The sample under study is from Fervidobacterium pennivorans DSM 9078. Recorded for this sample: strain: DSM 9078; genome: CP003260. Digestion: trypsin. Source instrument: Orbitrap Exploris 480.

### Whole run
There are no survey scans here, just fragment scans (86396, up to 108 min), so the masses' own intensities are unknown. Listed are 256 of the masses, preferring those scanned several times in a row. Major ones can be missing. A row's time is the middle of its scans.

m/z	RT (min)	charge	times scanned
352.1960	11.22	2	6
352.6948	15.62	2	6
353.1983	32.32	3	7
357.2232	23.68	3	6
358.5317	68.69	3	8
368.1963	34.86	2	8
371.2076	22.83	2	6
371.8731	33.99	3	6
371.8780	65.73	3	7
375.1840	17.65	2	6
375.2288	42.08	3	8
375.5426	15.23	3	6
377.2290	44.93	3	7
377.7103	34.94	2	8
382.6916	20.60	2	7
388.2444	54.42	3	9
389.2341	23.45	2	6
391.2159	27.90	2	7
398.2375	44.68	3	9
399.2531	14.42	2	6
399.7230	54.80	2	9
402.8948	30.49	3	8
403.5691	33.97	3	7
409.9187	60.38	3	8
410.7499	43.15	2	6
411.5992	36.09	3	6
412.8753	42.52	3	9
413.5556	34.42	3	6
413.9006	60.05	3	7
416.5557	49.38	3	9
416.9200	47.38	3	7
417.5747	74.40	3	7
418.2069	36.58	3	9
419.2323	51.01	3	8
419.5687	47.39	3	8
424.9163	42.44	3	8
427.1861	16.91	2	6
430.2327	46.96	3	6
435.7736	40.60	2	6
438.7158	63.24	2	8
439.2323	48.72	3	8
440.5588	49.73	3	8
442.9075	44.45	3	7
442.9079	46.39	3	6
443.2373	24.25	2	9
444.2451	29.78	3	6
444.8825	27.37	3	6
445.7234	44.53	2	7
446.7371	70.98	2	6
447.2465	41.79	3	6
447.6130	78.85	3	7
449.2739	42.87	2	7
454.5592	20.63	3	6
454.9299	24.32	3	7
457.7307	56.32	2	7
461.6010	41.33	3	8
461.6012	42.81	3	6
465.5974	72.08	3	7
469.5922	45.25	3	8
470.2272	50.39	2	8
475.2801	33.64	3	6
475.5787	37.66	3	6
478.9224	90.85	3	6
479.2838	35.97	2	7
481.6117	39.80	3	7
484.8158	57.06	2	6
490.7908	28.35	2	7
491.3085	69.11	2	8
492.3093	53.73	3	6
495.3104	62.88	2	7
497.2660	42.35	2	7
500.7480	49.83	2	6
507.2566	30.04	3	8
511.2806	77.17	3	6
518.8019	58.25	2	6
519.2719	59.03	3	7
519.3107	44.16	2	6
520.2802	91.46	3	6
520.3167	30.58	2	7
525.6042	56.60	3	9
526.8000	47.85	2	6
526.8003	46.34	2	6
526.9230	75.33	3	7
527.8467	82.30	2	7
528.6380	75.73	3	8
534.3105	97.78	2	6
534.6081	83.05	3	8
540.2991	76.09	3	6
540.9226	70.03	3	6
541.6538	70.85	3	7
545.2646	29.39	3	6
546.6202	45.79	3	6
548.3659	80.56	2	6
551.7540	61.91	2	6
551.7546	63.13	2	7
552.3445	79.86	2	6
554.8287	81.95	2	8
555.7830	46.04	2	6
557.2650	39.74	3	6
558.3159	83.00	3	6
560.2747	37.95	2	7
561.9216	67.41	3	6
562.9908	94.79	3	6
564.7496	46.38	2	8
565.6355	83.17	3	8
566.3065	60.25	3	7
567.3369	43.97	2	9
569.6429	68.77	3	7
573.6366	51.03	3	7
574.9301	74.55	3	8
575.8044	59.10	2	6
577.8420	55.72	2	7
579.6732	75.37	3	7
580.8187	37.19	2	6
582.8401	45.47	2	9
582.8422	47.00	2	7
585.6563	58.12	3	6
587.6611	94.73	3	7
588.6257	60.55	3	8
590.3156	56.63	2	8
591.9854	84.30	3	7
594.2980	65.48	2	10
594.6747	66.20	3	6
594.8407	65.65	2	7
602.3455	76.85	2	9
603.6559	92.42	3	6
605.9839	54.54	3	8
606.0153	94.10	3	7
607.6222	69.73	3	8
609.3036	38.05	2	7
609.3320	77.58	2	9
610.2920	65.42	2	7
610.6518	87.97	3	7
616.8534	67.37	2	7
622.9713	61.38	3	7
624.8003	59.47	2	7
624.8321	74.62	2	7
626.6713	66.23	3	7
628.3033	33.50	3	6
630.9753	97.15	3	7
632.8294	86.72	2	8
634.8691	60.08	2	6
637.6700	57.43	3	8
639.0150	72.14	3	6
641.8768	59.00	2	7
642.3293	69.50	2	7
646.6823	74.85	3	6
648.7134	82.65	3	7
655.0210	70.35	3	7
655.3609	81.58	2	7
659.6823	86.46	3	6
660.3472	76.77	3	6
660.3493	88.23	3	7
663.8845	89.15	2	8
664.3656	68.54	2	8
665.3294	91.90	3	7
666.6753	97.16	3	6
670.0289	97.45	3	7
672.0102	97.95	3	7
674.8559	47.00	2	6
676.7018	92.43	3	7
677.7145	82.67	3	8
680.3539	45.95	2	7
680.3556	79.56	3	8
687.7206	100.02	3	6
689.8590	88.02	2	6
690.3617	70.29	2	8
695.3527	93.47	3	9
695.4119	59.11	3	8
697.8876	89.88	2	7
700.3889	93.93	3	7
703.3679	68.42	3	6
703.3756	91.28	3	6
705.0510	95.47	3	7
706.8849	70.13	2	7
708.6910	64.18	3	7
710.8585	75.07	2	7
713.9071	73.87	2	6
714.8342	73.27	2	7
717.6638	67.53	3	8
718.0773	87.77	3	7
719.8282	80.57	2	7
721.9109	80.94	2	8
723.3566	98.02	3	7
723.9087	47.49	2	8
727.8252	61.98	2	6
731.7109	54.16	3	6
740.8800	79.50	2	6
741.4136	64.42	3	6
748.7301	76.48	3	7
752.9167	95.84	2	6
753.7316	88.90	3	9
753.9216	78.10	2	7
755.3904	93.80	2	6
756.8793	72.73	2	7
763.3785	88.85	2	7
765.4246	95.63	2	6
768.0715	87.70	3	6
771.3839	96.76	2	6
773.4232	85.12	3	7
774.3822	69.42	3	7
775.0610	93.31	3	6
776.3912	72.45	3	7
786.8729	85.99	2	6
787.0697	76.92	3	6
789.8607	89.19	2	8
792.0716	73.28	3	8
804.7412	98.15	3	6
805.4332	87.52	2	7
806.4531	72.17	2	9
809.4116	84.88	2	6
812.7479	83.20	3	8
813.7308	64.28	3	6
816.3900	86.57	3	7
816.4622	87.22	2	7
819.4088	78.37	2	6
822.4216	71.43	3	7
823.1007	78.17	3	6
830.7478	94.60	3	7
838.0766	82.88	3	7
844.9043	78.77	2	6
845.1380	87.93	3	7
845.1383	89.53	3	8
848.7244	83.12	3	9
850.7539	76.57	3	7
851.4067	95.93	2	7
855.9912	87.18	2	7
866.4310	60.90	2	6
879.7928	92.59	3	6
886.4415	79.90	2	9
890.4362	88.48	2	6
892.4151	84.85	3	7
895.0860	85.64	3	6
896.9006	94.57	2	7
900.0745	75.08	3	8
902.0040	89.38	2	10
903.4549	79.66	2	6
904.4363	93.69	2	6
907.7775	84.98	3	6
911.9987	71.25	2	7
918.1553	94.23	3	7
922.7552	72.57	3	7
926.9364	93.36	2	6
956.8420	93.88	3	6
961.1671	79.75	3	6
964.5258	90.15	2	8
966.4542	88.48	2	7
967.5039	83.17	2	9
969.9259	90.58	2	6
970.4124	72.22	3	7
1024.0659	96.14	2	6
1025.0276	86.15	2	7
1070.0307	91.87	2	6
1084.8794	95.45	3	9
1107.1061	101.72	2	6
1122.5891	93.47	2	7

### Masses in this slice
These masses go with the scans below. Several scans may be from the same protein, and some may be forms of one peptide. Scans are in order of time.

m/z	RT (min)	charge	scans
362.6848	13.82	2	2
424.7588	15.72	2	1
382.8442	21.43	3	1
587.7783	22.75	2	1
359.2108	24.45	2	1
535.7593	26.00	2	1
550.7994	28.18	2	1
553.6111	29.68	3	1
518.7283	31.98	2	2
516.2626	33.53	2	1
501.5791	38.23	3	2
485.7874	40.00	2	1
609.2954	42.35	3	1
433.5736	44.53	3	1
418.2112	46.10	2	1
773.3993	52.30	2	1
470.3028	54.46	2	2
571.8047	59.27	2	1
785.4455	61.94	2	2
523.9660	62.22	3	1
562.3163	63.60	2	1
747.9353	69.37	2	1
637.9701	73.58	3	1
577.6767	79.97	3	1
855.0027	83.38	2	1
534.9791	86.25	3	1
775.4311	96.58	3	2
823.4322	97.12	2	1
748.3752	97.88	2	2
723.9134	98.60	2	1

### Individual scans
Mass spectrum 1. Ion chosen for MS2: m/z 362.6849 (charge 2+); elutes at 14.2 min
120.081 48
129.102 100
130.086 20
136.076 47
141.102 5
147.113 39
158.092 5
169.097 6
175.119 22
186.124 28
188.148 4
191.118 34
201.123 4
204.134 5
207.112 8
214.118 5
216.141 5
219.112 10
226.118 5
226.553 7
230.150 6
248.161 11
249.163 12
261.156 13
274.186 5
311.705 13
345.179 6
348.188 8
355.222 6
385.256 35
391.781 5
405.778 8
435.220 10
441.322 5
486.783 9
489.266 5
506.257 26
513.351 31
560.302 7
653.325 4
Fragment ions: y1 (147.113); y2 (204.134); y3 (261.156); y4 (348.188); y5 (435.220); y6 (506.257); y7 (653.325); b2 (219.112); y1-H2O (129.102); y1-NH3 (130.086); y2-H2O (186.124); a2 (191.118); immonium F (120.081)
Leading candidate: AFASSGGK, 0.99

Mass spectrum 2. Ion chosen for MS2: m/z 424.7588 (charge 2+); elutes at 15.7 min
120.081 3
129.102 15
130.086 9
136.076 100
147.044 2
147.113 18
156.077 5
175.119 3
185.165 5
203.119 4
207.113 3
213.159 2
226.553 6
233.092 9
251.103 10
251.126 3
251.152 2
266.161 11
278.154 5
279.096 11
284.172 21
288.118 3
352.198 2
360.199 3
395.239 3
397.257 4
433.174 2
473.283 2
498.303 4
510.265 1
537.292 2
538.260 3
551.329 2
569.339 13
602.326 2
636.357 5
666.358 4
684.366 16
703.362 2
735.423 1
Fragment ions: y1 (175.119); y4 (537.292); y5 (636.357); y6 (735.423); b2 (213.159); a2 (185.165)
Leading candidate: IVVQHPR, 0.65 or another sequence or form, 0.35

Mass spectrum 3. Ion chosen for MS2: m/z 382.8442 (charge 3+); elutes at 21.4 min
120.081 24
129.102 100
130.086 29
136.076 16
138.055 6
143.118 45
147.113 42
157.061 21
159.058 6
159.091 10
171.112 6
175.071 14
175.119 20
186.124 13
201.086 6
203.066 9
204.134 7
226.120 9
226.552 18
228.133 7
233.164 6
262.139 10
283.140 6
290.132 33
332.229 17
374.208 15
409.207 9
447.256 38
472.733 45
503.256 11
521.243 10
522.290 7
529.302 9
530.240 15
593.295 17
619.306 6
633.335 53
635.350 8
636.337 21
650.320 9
Fragment ions: y1 (175.119); y3 2+ (226.120); y7 2+ (472.733); b2 (203.066); y8-H2O 2+ (521.243); a2 (175.071); immonium F (120.081); immonium Y (136.076)
Leading candidate: SDSSYRFER, 0.95

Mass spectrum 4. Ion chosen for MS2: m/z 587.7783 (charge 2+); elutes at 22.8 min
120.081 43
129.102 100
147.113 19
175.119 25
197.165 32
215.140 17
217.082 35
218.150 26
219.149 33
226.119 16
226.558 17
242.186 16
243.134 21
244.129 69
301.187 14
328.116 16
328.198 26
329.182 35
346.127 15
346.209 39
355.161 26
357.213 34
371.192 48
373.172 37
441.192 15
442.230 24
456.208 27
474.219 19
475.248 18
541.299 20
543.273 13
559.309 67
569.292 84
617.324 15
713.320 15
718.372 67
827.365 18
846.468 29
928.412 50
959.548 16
Fragment ions: y1 (175.119); y6 (713.320); y7 (827.365); y8 (928.412); a2 (219.149); immonium F (120.081)
Leading candidate: VFTNSNSSYR, 0.90

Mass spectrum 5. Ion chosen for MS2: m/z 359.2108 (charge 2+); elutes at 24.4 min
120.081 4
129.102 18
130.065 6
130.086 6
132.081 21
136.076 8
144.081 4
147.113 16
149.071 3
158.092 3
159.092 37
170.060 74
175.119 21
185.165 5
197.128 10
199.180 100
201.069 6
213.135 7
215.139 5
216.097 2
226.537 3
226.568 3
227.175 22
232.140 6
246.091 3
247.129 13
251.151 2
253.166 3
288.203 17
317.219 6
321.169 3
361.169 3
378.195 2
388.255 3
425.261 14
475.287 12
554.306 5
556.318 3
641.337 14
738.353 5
Fragment ions: y1 (147.113); y3 (317.219); y4 (388.255); y5 (475.287); y1-H2O (129.102); y1-NH3 (130.086); a2 (215.139)
Leading candidate: ELSAGLK, 0.90

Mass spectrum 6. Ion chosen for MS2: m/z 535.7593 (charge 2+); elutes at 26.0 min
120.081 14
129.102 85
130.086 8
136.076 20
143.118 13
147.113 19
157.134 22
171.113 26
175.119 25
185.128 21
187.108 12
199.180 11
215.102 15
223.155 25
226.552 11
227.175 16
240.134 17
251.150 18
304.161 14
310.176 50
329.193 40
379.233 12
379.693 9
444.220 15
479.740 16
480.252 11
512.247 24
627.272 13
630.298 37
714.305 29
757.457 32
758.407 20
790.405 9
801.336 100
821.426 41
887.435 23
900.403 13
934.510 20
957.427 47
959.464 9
Fragment ions: y1 (175.119); y4 (512.247); y5 (627.272); y6 (714.305); y7 (801.336); y8 (900.403); y9 (957.427); b2 (171.113); a2 (143.118); immonium Y (136.076)
Leading candidate: LGVSSDSSYR, 0.99

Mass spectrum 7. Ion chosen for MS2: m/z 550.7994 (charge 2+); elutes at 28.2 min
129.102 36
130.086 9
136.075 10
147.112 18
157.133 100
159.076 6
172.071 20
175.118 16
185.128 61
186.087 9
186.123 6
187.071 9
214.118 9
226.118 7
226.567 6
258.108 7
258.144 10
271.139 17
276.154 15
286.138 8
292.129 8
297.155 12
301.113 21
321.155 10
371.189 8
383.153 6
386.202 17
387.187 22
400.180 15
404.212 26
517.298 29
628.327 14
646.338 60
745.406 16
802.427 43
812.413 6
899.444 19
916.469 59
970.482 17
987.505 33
Fragment ions: y1 (147.112); y2 (276.154); y3 (404.212); y4 (517.298); y5 (646.338); y6 (745.406); y7 (802.427); y8 (916.469); y9 (987.505); b2 (185.128); y1-H2O (129.102); y1-NH3 (130.086); y2-H2O (258.144); y3-H2O (386.202); y3-NH3 (387.187); y5-H2O (628.327); y8-NH3 (899.444); y9-NH3 (970.482); a2 (157.133); internal NG (172.071); internal AN (186.087); internal QE (258.108); internal NGV (271.139); internal GVE (286.138); internal EIQ (371.189); internal NGVE (400.180)
Leading candidate: LANGVEIQEK, 0.99

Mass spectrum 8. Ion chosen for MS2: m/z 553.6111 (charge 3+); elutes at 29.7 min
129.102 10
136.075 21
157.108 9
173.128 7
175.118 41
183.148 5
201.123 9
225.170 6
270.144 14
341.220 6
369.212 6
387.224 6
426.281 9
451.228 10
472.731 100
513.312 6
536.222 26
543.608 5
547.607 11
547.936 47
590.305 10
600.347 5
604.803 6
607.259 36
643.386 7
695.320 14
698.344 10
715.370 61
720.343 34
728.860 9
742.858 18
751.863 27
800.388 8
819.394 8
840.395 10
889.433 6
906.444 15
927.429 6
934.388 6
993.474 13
Against scan 3, the neutral mass is about 512.30 Da heavier. Recurring here: scan 3's y1 and y7 2+. Shifted by that mass: that scan's b2 to 715.370 (b7 here).
Fragment ions: y1 (175.118); y3 (451.228); y7 2+ (472.731); y12 2+ (695.320); y13 2+ (751.863); b4 (426.281); b5 (513.312); b6 (600.347); b7 (715.370); b9 (889.433); b11 2+ (604.803); b13 2+ (742.858); y1-H2O (157.108); y4-NH3 (590.305); y6-NH3 (840.395); y7-NH3 (927.429); b7-NH3 (698.344); prec-H2O 3+ (547.607); prec-NH3 3+ (547.936); immonium Y (136.075)
Leading candidate: RLGVSSDSSYRFER, 0.99

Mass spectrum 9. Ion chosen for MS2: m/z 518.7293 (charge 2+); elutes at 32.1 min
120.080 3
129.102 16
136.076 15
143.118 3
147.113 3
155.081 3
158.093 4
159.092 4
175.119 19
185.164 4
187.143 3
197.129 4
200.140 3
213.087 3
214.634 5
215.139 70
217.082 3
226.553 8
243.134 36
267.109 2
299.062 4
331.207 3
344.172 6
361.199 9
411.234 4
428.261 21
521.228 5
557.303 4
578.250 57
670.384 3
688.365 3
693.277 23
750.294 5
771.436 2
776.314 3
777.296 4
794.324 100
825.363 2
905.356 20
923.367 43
Fragment ions: y1 (175.119); y2 (361.199); y3 (521.228); y4 (578.250); y5 (693.277); y6 (794.324); y7 (923.367); b2 (243.134); y1-NH3 (158.093); y2-NH3 (344.172); y6-H2O (776.314); y6-NH3 (777.296); y7-H2O (905.356); a2 (215.139); internal TD (217.082); immonium W (159.092)
Leading candidate: IETDGC(cam)WR, 0.99

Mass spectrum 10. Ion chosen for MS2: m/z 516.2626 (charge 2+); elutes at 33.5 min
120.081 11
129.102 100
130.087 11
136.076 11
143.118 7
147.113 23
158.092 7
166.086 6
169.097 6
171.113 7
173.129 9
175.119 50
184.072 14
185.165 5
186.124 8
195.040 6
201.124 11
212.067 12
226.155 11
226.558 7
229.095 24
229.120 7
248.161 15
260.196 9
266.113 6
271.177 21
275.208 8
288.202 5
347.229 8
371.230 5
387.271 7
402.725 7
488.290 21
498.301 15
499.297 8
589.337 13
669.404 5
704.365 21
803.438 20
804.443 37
Fragment ions: y1 (147.113); y2 (260.196); y4 (488.290); y5 (589.337); y6 (704.365); y7 (803.438); b2 (229.095); y1-H2O (129.102); y1-NH3 (130.087); b2-NH3 (212.067)
Leading candidate: NNVDTPMLK, 0.99

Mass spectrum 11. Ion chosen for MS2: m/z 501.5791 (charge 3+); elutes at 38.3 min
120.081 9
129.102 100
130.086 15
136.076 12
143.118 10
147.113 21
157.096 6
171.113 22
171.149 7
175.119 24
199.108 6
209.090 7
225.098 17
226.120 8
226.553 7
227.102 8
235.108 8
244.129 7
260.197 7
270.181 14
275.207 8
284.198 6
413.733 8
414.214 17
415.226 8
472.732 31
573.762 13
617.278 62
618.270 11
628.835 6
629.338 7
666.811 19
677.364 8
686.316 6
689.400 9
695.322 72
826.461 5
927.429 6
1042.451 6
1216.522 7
Relative to scan 8, this peptide measures about 156.10 Da lighter. Recurring here: scan 8's y1, y7 2+ and y12 2+. Moved by the same mass: that scan's b4 to 270.181 (b3 here).
Fragment ions: y1 (175.119); y3 2+ (226.120); y7 2+ (472.732); y9 2+ (573.762); y10 2+ (617.278); y11 2+ (666.811); y12 2+ (695.322); b2 (171.113); b3 (270.181); y7-NH3 (927.429); y8-NH3 (1042.451); y10-NH3 (1216.522); y12-H2O 2+ (686.316); a2 (143.118); internal GV-CO (129.102); internal GV (157.096); internal GVS (244.129); immonium F (120.081); immonium Y (136.076)
Leading candidate: LGVSSDSSYRFER, 0.99

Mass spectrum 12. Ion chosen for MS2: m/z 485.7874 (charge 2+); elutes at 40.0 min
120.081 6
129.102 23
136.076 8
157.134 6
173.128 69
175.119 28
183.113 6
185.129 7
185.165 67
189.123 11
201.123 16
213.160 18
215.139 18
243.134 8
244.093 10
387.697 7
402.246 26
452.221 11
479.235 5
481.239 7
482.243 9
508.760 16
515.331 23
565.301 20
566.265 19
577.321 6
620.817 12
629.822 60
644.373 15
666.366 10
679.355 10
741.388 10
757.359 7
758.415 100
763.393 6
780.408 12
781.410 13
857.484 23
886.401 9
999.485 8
Fragment ions: y1 (175.119); y4 (402.246); y5 (515.331); y6 (644.373); y7 (758.415); y8 (857.484); b2 (213.160); y7-NH3 (741.388); a2 (185.165); internal EI-CO (215.139); internal EI (243.134); internal NE (244.093)
Leading candidate: IVNEIGGIR, 0.99

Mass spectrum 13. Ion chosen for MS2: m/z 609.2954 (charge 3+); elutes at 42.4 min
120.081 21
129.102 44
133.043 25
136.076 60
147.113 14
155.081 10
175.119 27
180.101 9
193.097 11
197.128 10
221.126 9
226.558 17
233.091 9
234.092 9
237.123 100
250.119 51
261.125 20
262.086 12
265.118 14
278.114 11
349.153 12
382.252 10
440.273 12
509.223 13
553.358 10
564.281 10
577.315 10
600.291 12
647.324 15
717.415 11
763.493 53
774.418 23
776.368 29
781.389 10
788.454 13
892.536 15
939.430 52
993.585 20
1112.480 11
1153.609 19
Fragment ions: y1 (175.119); y3 (440.273); y4 (553.358); y6 (763.493); y6 2+ (382.252); y7 (892.536); y8 (993.585); y9 (1153.609); y9 2+ (577.315); y12 2+ (781.389); b2 (265.118); a2 (237.123); internal C(cam)T-CO (234.092); internal C(cam)T (262.086); immonium F (120.081); immonium C(cam) (133.043); immonium Y (136.076)
Leading candidate: TYC(cam)TFC(cam)TEPLLHKR, 0.99

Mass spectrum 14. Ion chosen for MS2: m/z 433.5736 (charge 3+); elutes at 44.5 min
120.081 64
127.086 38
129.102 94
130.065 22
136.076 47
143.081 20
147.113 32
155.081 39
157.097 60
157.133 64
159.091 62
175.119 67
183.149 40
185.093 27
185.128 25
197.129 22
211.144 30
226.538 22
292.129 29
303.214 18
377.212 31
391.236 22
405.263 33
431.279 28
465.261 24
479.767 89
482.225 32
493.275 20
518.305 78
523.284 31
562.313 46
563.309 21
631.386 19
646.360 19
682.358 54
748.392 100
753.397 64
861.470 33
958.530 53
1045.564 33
Fragment ions: y1 (175.119); y2 (303.214); y4 (562.313); y5 (748.392); y6 (861.470); y7 (958.530); y7 2+ (479.767); y8 (1045.564); y8 2+ (523.284); b2 (157.097); a2 (129.102); internal GP-CO (127.086); internal GP (155.081); internal PL-CO (183.149); internal PS (185.093); internal PL (211.144); immonium W (159.091)
Leading candidate: VGPSPLWMQKR, 0.99

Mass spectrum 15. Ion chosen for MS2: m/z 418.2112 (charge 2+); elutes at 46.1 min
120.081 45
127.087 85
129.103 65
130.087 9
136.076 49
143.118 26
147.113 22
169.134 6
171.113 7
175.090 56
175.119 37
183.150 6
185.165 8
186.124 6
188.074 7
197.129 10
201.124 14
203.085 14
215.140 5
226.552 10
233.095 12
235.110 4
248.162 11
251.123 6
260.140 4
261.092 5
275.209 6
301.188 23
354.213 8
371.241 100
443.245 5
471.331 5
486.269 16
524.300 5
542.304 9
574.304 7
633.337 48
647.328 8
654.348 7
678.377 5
Fragment ions: y1 (175.119); y3 (371.241); y4 (486.269); y5 (633.337); b2 (203.085); y3-NH3 (354.213); a2 (175.090); internal PV-CO (169.134); internal PV (197.129); immonium F (120.081)
Leading candidate: AMFDPVR, 0.95

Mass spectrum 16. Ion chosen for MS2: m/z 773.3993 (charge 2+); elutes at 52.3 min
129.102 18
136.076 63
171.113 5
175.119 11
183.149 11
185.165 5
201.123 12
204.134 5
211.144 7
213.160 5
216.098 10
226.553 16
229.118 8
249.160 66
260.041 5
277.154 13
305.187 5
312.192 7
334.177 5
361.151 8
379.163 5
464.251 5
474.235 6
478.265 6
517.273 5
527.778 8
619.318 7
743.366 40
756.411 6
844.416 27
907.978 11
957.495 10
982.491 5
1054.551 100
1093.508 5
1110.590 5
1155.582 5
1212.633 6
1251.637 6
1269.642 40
Fragment ions: y1 (175.119); y4 (517.273); y6 (743.366); y7 (844.416); y8 (957.495); y9 (1054.551); y9 2+ (527.778); y11 (1212.633); y12 (1269.642); b2 (277.154); b3 (334.177); y12-H2O (1251.637); b5-H2O (474.235); a2 (249.160); internal IG (171.113); internal PI-CO (183.149); internal EV-CO (201.123); internal PI (211.144); internal GGT (216.098); internal EV (229.118); internal TPI (312.192); immonium Y (136.076)
Leading candidate: YIGGTPITPEEVNR, 0.99

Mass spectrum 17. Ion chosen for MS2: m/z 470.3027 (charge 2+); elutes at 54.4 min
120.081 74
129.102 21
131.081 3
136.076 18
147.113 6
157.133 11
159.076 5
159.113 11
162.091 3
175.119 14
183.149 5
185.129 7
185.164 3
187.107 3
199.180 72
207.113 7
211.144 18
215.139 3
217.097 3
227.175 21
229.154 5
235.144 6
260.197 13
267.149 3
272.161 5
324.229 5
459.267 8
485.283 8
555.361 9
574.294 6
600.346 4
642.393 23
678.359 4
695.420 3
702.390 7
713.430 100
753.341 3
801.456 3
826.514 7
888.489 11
Fragment ions: y2 (229.154); y6 (642.393); y7 (713.430); y8 (826.514); b2 (227.175); y2-H2O (211.144); y7-H2O (695.420); a2 (199.180); internal AS-CO (131.081); internal IA-CO (157.133); internal AS (159.076); internal IA (185.129); internal IAS (272.161)
Leading candidate: LIASGIRPI, 0.99

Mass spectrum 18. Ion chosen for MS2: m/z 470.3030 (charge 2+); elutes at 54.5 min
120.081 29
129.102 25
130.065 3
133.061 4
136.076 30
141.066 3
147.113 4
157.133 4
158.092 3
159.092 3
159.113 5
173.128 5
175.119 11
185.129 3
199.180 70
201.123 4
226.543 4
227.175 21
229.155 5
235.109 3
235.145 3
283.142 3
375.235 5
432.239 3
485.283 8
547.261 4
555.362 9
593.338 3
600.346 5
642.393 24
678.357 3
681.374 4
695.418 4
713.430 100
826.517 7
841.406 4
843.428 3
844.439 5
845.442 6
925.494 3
Same precursor as scan 17 and at about the same time. The peaks in common include that scan's b2, y2, y6, y7 and y8.
Fragment ions: y2 (229.155); y5 (555.362); y6 (642.393); y7 (713.430); y8 (826.517); b2 (227.175); y7-H2O (695.418); a2 (199.180); internal IA-CO (157.133); internal IA (185.129)
Leading candidate: LIASGIRPI, 0.99

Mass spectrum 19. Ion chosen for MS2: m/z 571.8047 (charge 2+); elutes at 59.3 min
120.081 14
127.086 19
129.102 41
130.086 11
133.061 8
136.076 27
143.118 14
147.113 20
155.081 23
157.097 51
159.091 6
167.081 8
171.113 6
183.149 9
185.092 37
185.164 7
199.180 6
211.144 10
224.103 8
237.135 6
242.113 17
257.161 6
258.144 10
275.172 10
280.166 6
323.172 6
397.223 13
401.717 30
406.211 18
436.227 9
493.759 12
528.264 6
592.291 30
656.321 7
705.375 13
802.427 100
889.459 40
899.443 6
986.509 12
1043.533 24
Relative to scan 14, the neutral mass is about 156.10 Da lighter. The peaks in common include scan 14's b2. Moved by the same mass: that scan's y2 to 147.113 (y1 here), y4 to 406.211 (y3 here), y5 to 592.291 (y4 here), y6 to 705.375 (y5 here), y7 to 802.427 (y6 here).
Fragment ions: y1 (147.113); y2 (275.172); y3 (406.211); y4 (592.291); y5 (705.375); y6 (802.427); y6 2+ (401.717); y7 (889.459); y8 (986.509); y8 2+ (493.759); y9 (1043.533); b2 (157.097); y1-NH3 (130.086); y2-H2O (257.161); y2-NH3 (258.144); y7-H2O 2+ (436.227); b4-H2O (323.172); a2 (129.102); internal GP-CO (127.086); internal GP (155.081); internal PS-H2O (167.081); internal PL-CO (183.149); internal PS (185.092); internal PL (211.144); internal GPS-H2O (224.103); internal GPS (242.113); internal PLW (397.223); internal PLWM (528.264); internal PLWMQ (656.321); immonium W (159.091)
Leading candidate: VGPSPLWMQK, 0.99

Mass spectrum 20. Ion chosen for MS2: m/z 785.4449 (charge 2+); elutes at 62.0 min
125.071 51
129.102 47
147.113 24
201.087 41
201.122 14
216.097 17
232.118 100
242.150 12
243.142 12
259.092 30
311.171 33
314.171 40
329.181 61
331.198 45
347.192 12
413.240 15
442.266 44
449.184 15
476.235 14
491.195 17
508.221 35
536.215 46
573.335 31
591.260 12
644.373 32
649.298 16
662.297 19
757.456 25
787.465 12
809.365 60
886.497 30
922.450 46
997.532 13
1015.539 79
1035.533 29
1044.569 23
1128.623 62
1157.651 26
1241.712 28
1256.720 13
Fragment ions: y1 (147.113); y3 (331.198); y6 (573.335); y7 (644.373); y8 (757.456); y9 (886.497); y10 (1015.539); y11 (1128.623); y12 (1241.712); b2 (201.122); b3 (329.181); b4 (442.266); y1-H2O (129.102); y3-NH3 (314.171); y10-H2O (997.532); b3-H2O (311.171); internal SQ (216.097); internal QL (242.150); internal EE (259.092)
Leading candidate: LSQLIEELAGGKPSK, 0.99
Likely also present: EAIVIEQIDNKLGK, 2+, precursor 785.45. Ions: b2 (201.087); b4 (413.240); y7 (787.465); y9 (1044.569); y10 (1157.651); y11 (1256.720)

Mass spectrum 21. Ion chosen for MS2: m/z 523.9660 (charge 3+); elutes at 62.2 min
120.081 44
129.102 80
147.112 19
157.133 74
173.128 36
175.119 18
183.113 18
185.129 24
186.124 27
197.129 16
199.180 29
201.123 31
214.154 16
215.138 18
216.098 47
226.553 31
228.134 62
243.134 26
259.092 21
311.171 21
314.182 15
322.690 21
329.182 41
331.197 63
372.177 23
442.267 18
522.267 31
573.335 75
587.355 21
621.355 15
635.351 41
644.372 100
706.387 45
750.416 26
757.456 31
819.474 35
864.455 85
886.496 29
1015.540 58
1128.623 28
Same neutral mass as scan 20, in a different charge state and at about the same time. Shared peaks include that scan's y1, y3, y6, y7, y8, y9, y10 and y11.
Fragment ions: y1 (147.112); y3 (331.197); y6 (573.335); y7 (644.372); y7 2+ (322.690); y8 (757.456); y9 (886.496); y10 (1015.540); y11 (1128.623); y12 2+ (621.355); b2 (201.123); b3 (329.182); b4 (442.267); y1-H2O (129.102); b2-H2O (183.113); b3-H2O (311.171); a2 (173.128); internal LA-CO (157.133); internal LA (185.129); internal GK (186.124); internal IE-CO (215.138); internal SQ (216.098); internal IE (243.134); internal EE (259.092); internal AGGK (314.182); internal IEE (372.177)
Leading candidate: LSQLIEELAGGKPSK, 0.99

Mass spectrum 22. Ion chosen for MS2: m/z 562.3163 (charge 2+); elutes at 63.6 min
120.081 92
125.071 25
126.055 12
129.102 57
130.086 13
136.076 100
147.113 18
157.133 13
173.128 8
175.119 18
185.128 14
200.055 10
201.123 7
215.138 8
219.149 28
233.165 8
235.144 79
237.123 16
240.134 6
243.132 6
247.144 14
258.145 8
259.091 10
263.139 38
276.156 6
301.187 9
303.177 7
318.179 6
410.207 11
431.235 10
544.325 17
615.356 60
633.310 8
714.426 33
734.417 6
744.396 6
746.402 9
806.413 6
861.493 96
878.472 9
Fragment ions: y1 (175.119); y3 (303.177); y4 (431.235); y5 (544.325); y6 (615.356); y7 (714.426); y8 (861.493); b2 (263.139); b3 (410.207); b8 (878.472); a2 (235.144); internal AL-CO (157.133); internal AL (185.128); internal VF-CO (219.149); internal VF (247.144); internal FVA (318.179); immonium F (120.081); immonium Y (136.076)
Leading candidate: YVFVALQGAR, 0.99

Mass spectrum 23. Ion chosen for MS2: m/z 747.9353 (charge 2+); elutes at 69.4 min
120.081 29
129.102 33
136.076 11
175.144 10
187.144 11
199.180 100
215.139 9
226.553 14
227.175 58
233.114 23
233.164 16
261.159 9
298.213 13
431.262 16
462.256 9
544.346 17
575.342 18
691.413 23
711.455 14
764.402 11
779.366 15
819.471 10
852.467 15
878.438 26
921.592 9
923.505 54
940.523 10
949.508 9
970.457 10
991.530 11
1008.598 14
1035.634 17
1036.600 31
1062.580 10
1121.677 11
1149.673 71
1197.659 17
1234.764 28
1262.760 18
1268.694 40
Against scan 18, the neutral mass is about 555.26 Da heavier. Shared peaks include scan 18's b2. Shifted by that mass: that scan's y6 to 1197.659 (y11 here), y7 to 1268.694 (y12 here).
Fragment ions: y2 (233.114); y8 (940.523); y11 (1197.659); y12 (1268.694); b2 (227.175); b3 (298.213); b7 (711.455); b9 (921.592); b10 (1035.634); b11 (1149.673); b11 2+ (575.342); b12 (1262.760); y8-NH3 (923.505); y8-NH3 2+ (462.256); a2 (199.180); a11 (1121.677); a12 (1234.764)
Leading candidate: LIASGIRPINNIVD, 0.99

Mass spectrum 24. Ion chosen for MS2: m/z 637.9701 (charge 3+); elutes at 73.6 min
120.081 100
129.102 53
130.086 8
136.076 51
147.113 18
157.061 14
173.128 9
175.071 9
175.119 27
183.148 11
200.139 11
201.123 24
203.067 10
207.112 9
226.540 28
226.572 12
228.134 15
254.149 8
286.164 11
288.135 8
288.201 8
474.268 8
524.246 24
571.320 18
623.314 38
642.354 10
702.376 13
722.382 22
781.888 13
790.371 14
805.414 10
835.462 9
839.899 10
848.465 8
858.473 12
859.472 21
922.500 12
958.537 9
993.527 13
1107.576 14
Fragment ions: -
Leading candidate: none found

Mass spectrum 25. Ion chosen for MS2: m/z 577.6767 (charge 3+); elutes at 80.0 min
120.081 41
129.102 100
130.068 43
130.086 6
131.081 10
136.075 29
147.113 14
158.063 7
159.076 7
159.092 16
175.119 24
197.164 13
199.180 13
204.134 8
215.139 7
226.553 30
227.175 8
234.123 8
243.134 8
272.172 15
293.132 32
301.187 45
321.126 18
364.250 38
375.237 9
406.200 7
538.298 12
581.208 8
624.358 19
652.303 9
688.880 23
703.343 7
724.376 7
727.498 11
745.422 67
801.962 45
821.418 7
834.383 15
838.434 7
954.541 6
Fragment ions: y1 (175.119); y6 (727.498); y6 2+ (364.250); y10 2+ (624.358); y11 2+ (688.880); y12 2+ (745.422); y13 2+ (801.962); y8-NH3 (954.541); internal LEY (406.200); immonium Y (136.075)
Leading candidate: KLLEYLEDGLLLRR, 0.90

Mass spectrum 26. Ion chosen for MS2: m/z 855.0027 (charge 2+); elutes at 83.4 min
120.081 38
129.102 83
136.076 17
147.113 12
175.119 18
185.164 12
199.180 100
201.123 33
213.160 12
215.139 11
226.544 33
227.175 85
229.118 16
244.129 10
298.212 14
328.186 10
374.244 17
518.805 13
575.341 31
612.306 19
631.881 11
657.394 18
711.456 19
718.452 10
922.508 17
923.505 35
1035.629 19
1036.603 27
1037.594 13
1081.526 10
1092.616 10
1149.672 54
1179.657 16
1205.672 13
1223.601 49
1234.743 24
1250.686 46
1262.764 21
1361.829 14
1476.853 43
Against scan 23, the neutral mass is about 214.13 Da heavier. Recurring here: that scan's b2, b3, b7, b10, b11, b11 2+ and b12.
Fragment ions: b2 (227.175); b3 (298.212); b7 (711.456); b10 (1035.629); b11 (1149.672); b11 2+ (575.341); b12 (1262.764); b12 2+ (631.881); b13 (1361.829); b14 (1476.853); y2-H2O (215.139); a2 (199.180); internal IV-CO (185.164); internal DI-CO (201.123); internal IV (213.160); internal DI (229.118); internal IVD (328.186)
Leading candidate: LIASGIRPINNIVDIT, 0.99

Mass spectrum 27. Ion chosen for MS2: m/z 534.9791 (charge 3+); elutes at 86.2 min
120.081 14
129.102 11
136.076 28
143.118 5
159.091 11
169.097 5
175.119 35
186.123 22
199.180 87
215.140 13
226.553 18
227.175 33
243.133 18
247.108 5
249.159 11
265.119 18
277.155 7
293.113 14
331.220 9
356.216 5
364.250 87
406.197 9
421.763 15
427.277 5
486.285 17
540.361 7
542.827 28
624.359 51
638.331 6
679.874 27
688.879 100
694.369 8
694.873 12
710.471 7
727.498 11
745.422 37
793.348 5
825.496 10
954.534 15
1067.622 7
Compared with scan 25, this peptide measures about 128.09 Da lighter. Shared peaks include that scan's y1, y6, y6 2+, y10 2+, y11 2+ and y12 2+.
Fragment ions: y1 (175.119); y2 (331.220); y6 (727.498); y6 2+ (364.250); y7 2+ (421.763); y8 2+ (486.285); y9 2+ (542.827); y10 2+ (624.359); y11 2+ (688.879); y12 2+ (745.422); b2 (227.175); b3 (356.216); y3-NH3 (427.277); y4-NH3 (540.361); y6-NH3 (710.471); y7-NH3 (825.496); y8-NH3 (954.534); y9-NH3 (1067.622); y11-H2O 2+ (679.874); a2 (199.180); internal LE-CO (215.140); internal LE (243.133); internal YL-CO (249.159); internal EY-CO (265.119); internal YL (277.155); internal EY (293.113); internal LEY (406.197); immonium Y (136.076)
Leading candidate: LLEYLEDGLLLRR, 0.99

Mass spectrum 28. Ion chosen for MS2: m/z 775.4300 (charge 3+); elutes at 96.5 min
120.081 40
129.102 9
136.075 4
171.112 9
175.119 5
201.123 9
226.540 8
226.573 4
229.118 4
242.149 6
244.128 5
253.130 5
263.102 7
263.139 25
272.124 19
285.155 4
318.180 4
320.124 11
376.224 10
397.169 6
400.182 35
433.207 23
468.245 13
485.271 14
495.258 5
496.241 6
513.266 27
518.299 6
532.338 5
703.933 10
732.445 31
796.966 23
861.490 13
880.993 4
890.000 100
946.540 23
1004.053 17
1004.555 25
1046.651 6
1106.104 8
Fragment ions: y1 (175.119); y10 2+ (532.338); y13 2+ (703.933); y14 2+ (732.445); y15 2+ (796.966); y16 2+ (861.490); y17 2+ (890.000); y18 2+ (946.540); y19 2+ (1004.053); y21 2+ (1106.104); b2 (171.112); b3 (318.180); b4 (433.207); y10-NH3 (1046.651); y17-H2O 2+ (880.993); internal DI-CO (201.123); internal DI (229.118); internal FD (263.102); internal GFD (320.124); immonium F (120.081); y19 2+ isotope (1004.555)
Leading candidate: LGFDIGEEGPVFPLRGPIVVGR, 0.99

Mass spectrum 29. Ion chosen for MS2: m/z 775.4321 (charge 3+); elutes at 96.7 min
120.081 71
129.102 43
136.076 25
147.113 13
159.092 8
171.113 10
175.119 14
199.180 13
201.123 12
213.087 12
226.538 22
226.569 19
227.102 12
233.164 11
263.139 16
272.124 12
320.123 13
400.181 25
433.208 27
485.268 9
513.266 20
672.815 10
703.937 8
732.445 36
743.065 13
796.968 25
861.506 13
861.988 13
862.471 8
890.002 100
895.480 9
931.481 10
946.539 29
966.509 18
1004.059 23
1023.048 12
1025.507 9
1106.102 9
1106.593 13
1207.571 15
The same precursor as scan 28 and at about the same time. Recurring here: scan 28's y1, y13 2+, y14 2+, y15 2+, y17 2+, y18 2+, y19 2+ and y21 2+.
Fragment ions: y1 (175.119); y13 2+ (703.937); y14 2+ (732.445); y15 2+ (796.968); y17 2+ (890.002); y18 2+ (946.539); y19 2+ (1004.059); y21 2+ (1106.102); b2 (171.113); b4 (433.208); internal GFD (320.123); immonium F (120.081)
Leading candidate: LGFDIGEEGPVFPLRGPIVVGR, 0.90

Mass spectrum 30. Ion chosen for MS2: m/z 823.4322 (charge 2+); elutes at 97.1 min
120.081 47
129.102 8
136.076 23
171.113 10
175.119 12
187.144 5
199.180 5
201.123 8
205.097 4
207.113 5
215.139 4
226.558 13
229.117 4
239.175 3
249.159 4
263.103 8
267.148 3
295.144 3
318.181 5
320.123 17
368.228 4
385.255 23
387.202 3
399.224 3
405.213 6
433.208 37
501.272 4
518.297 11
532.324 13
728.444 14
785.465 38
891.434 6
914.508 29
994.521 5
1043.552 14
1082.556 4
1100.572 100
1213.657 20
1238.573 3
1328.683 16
Compared with scan 28, the neutral mass is about 678.42 Da lighter. Shared peaks include scan 28's b2, b3, b4 and y1.
Fragment ions: y1 (175.119); y3 (385.255); y4 (532.324); y6 (728.444); y7 (785.465); y8 (914.508); y9 (1043.552); y10 (1100.572); y11 (1213.657); y12 (1328.683); b2 (171.113); b3 (318.181); b4 (433.208); y3-NH3 (368.228); y10-H2O (1082.556); a4 (405.213); internal DI-CO (201.123); internal GF (205.097); internal DI (229.117); internal FD (263.103); internal GFD (320.123); immonium F (120.081)
Leading candidate: LGFDIGEEGPVFPLR, 0.99

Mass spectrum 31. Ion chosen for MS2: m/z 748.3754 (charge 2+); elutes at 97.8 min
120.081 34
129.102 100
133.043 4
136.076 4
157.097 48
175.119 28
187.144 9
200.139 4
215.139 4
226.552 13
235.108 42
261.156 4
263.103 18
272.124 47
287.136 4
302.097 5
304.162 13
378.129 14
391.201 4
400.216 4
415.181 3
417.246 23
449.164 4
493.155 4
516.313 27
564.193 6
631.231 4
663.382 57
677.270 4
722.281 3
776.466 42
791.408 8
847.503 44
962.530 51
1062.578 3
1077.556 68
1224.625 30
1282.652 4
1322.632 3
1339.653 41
Fragment ions: y1 (175.119); y2 (304.162); y3 (417.246); y4 (516.313); y5 (663.382); y6 (776.466); y7 (847.503); y8 (962.530); y9 (1077.556); y10 (1224.625); y11 (1339.653); b2 (157.097); b3 (272.124); y2-NH3 (287.136); y3-NH3 (400.216); y11-NH3 (1322.632); b6-H2O (631.231); a2 (129.102); internal DF-CO (235.108); internal DF (263.103); internal DDA (302.097); internal DFD (378.129); internal DDAL (415.181); internal FDDA (449.164); internal DFDD (493.155); immonium F (120.081)
Leading candidate: GVDFDDALFVIER, 0.99

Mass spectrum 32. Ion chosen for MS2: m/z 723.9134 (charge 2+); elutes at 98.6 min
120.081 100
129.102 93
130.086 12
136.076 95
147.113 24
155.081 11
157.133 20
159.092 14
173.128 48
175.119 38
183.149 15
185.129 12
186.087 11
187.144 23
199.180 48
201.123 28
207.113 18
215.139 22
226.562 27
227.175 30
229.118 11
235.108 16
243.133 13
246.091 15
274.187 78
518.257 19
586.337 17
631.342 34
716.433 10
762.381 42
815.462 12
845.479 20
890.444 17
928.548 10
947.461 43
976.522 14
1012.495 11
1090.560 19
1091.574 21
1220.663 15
Fragment ions: y1 (175.119); y7 (815.462); y8 (928.548); y10 (1220.663); b2 (227.175); a2 (199.180); immonium Y (136.076)
Leading candidate: LLEYLEDGLLLR, 0.60 or another sequence or form, 0.40
Likely also present: KLIFDVEMNMGQMLEDVR, 3+, precursor 723.36. Ions: y2 (274.187); y4 (518.257); y5 (631.342); b6 (716.433); y6 (762.381); b7 (845.479); y7 (890.444); y8 (947.461); b8 (976.522); b9 (1090.560)

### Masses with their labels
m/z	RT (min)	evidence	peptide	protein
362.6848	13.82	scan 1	AFASSGGK	Fe-S oxidoreductase (H9UC22)
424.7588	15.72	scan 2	IVVQHPR (uncertain)	Fe-S oxidoreductase (H9UC22), if the peptide is right
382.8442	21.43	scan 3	SDSSYRFER	pheT
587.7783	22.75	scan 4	VFTNSNSSYR	Fe-S oxidoreductase (H9UC22)
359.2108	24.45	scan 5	ELSAGLK	pheT
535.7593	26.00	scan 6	LGVSSDSSYR	pheT
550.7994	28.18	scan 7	LANGVEIQEK	pheT
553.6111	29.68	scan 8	RLGVSSDSSYRFER	pheT
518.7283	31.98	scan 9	IETDGC(cam)WR	pheT
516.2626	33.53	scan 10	NNVDTPMLK	Fe-S oxidoreductase (H9UC22)
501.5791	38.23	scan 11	LGVSSDSSYRFER	pheT
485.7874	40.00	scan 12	IVNEIGGIR	Fe-S oxidoreductase (H9UC22)
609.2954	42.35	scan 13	TYC(cam)TFC(cam)TEPLLHKR	Fe-S oxidoreductase (H9UC22)
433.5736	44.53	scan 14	VGPSPLWMQKR	pheT
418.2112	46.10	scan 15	AMFDPVR	pheT
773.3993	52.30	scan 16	YIGGTPITPEEVNR	Fe-S oxidoreductase (H9UC22)
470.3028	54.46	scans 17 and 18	LIASGIRPI	pheT
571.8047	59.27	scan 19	VGPSPLWMQK	pheT
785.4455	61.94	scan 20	LSQLIEELAGGKPSK	pheT
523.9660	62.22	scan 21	LSQLIEELAGGKPSK	pheT
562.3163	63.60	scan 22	YVFVALQGAR	pheT
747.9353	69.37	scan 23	LIASGIRPINNIVD	pheT
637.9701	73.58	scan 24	no label	-
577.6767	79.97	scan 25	KLLEYLEDGLLLRR	Fe-S oxidoreductase (H9UC22)
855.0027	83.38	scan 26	LIASGIRPINNIVDIT	pheT
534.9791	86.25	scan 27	LLEYLEDGLLLRR	Fe-S oxidoreductase (H9UC22)
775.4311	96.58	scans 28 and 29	LGFDIGEEGPVFPLRGPIVVGR	pheT
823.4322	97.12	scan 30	LGFDIGEEGPVFPLR	pheT
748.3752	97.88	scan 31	GVDFDDALFVIER	pheT
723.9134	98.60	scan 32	LLEYLEDGLLLR (uncertain)	Fe-S oxidoreductase (H9UC22), if the peptide is right

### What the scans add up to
- Scans 1, 4, 10, 12, 13, 16, 25 and 27: 8 peptides of Fe-S oxidoreductase (Ferpe_0955, H9UC22). These scans cover residues 75-98, 107-114, 181-194, 324-332, 364-377 and 416-424 of its 533 residues. Scans 2 and 32 may belong here too.
- Scans 3, 5, 6, 7, 8, 9, 11, 14, 15, 17, 18, 19, 20, 21, 22, 23, 26, 28, 29, 30 and 31: 18 peptides of Phenylalanine--tRNA ligase beta subunit (pheT, H9UCZ5). These scans cover residues 26-47, 86-105, 175-181, 204-211, 222-248, 331-337 and 344-385 of its 780 residues.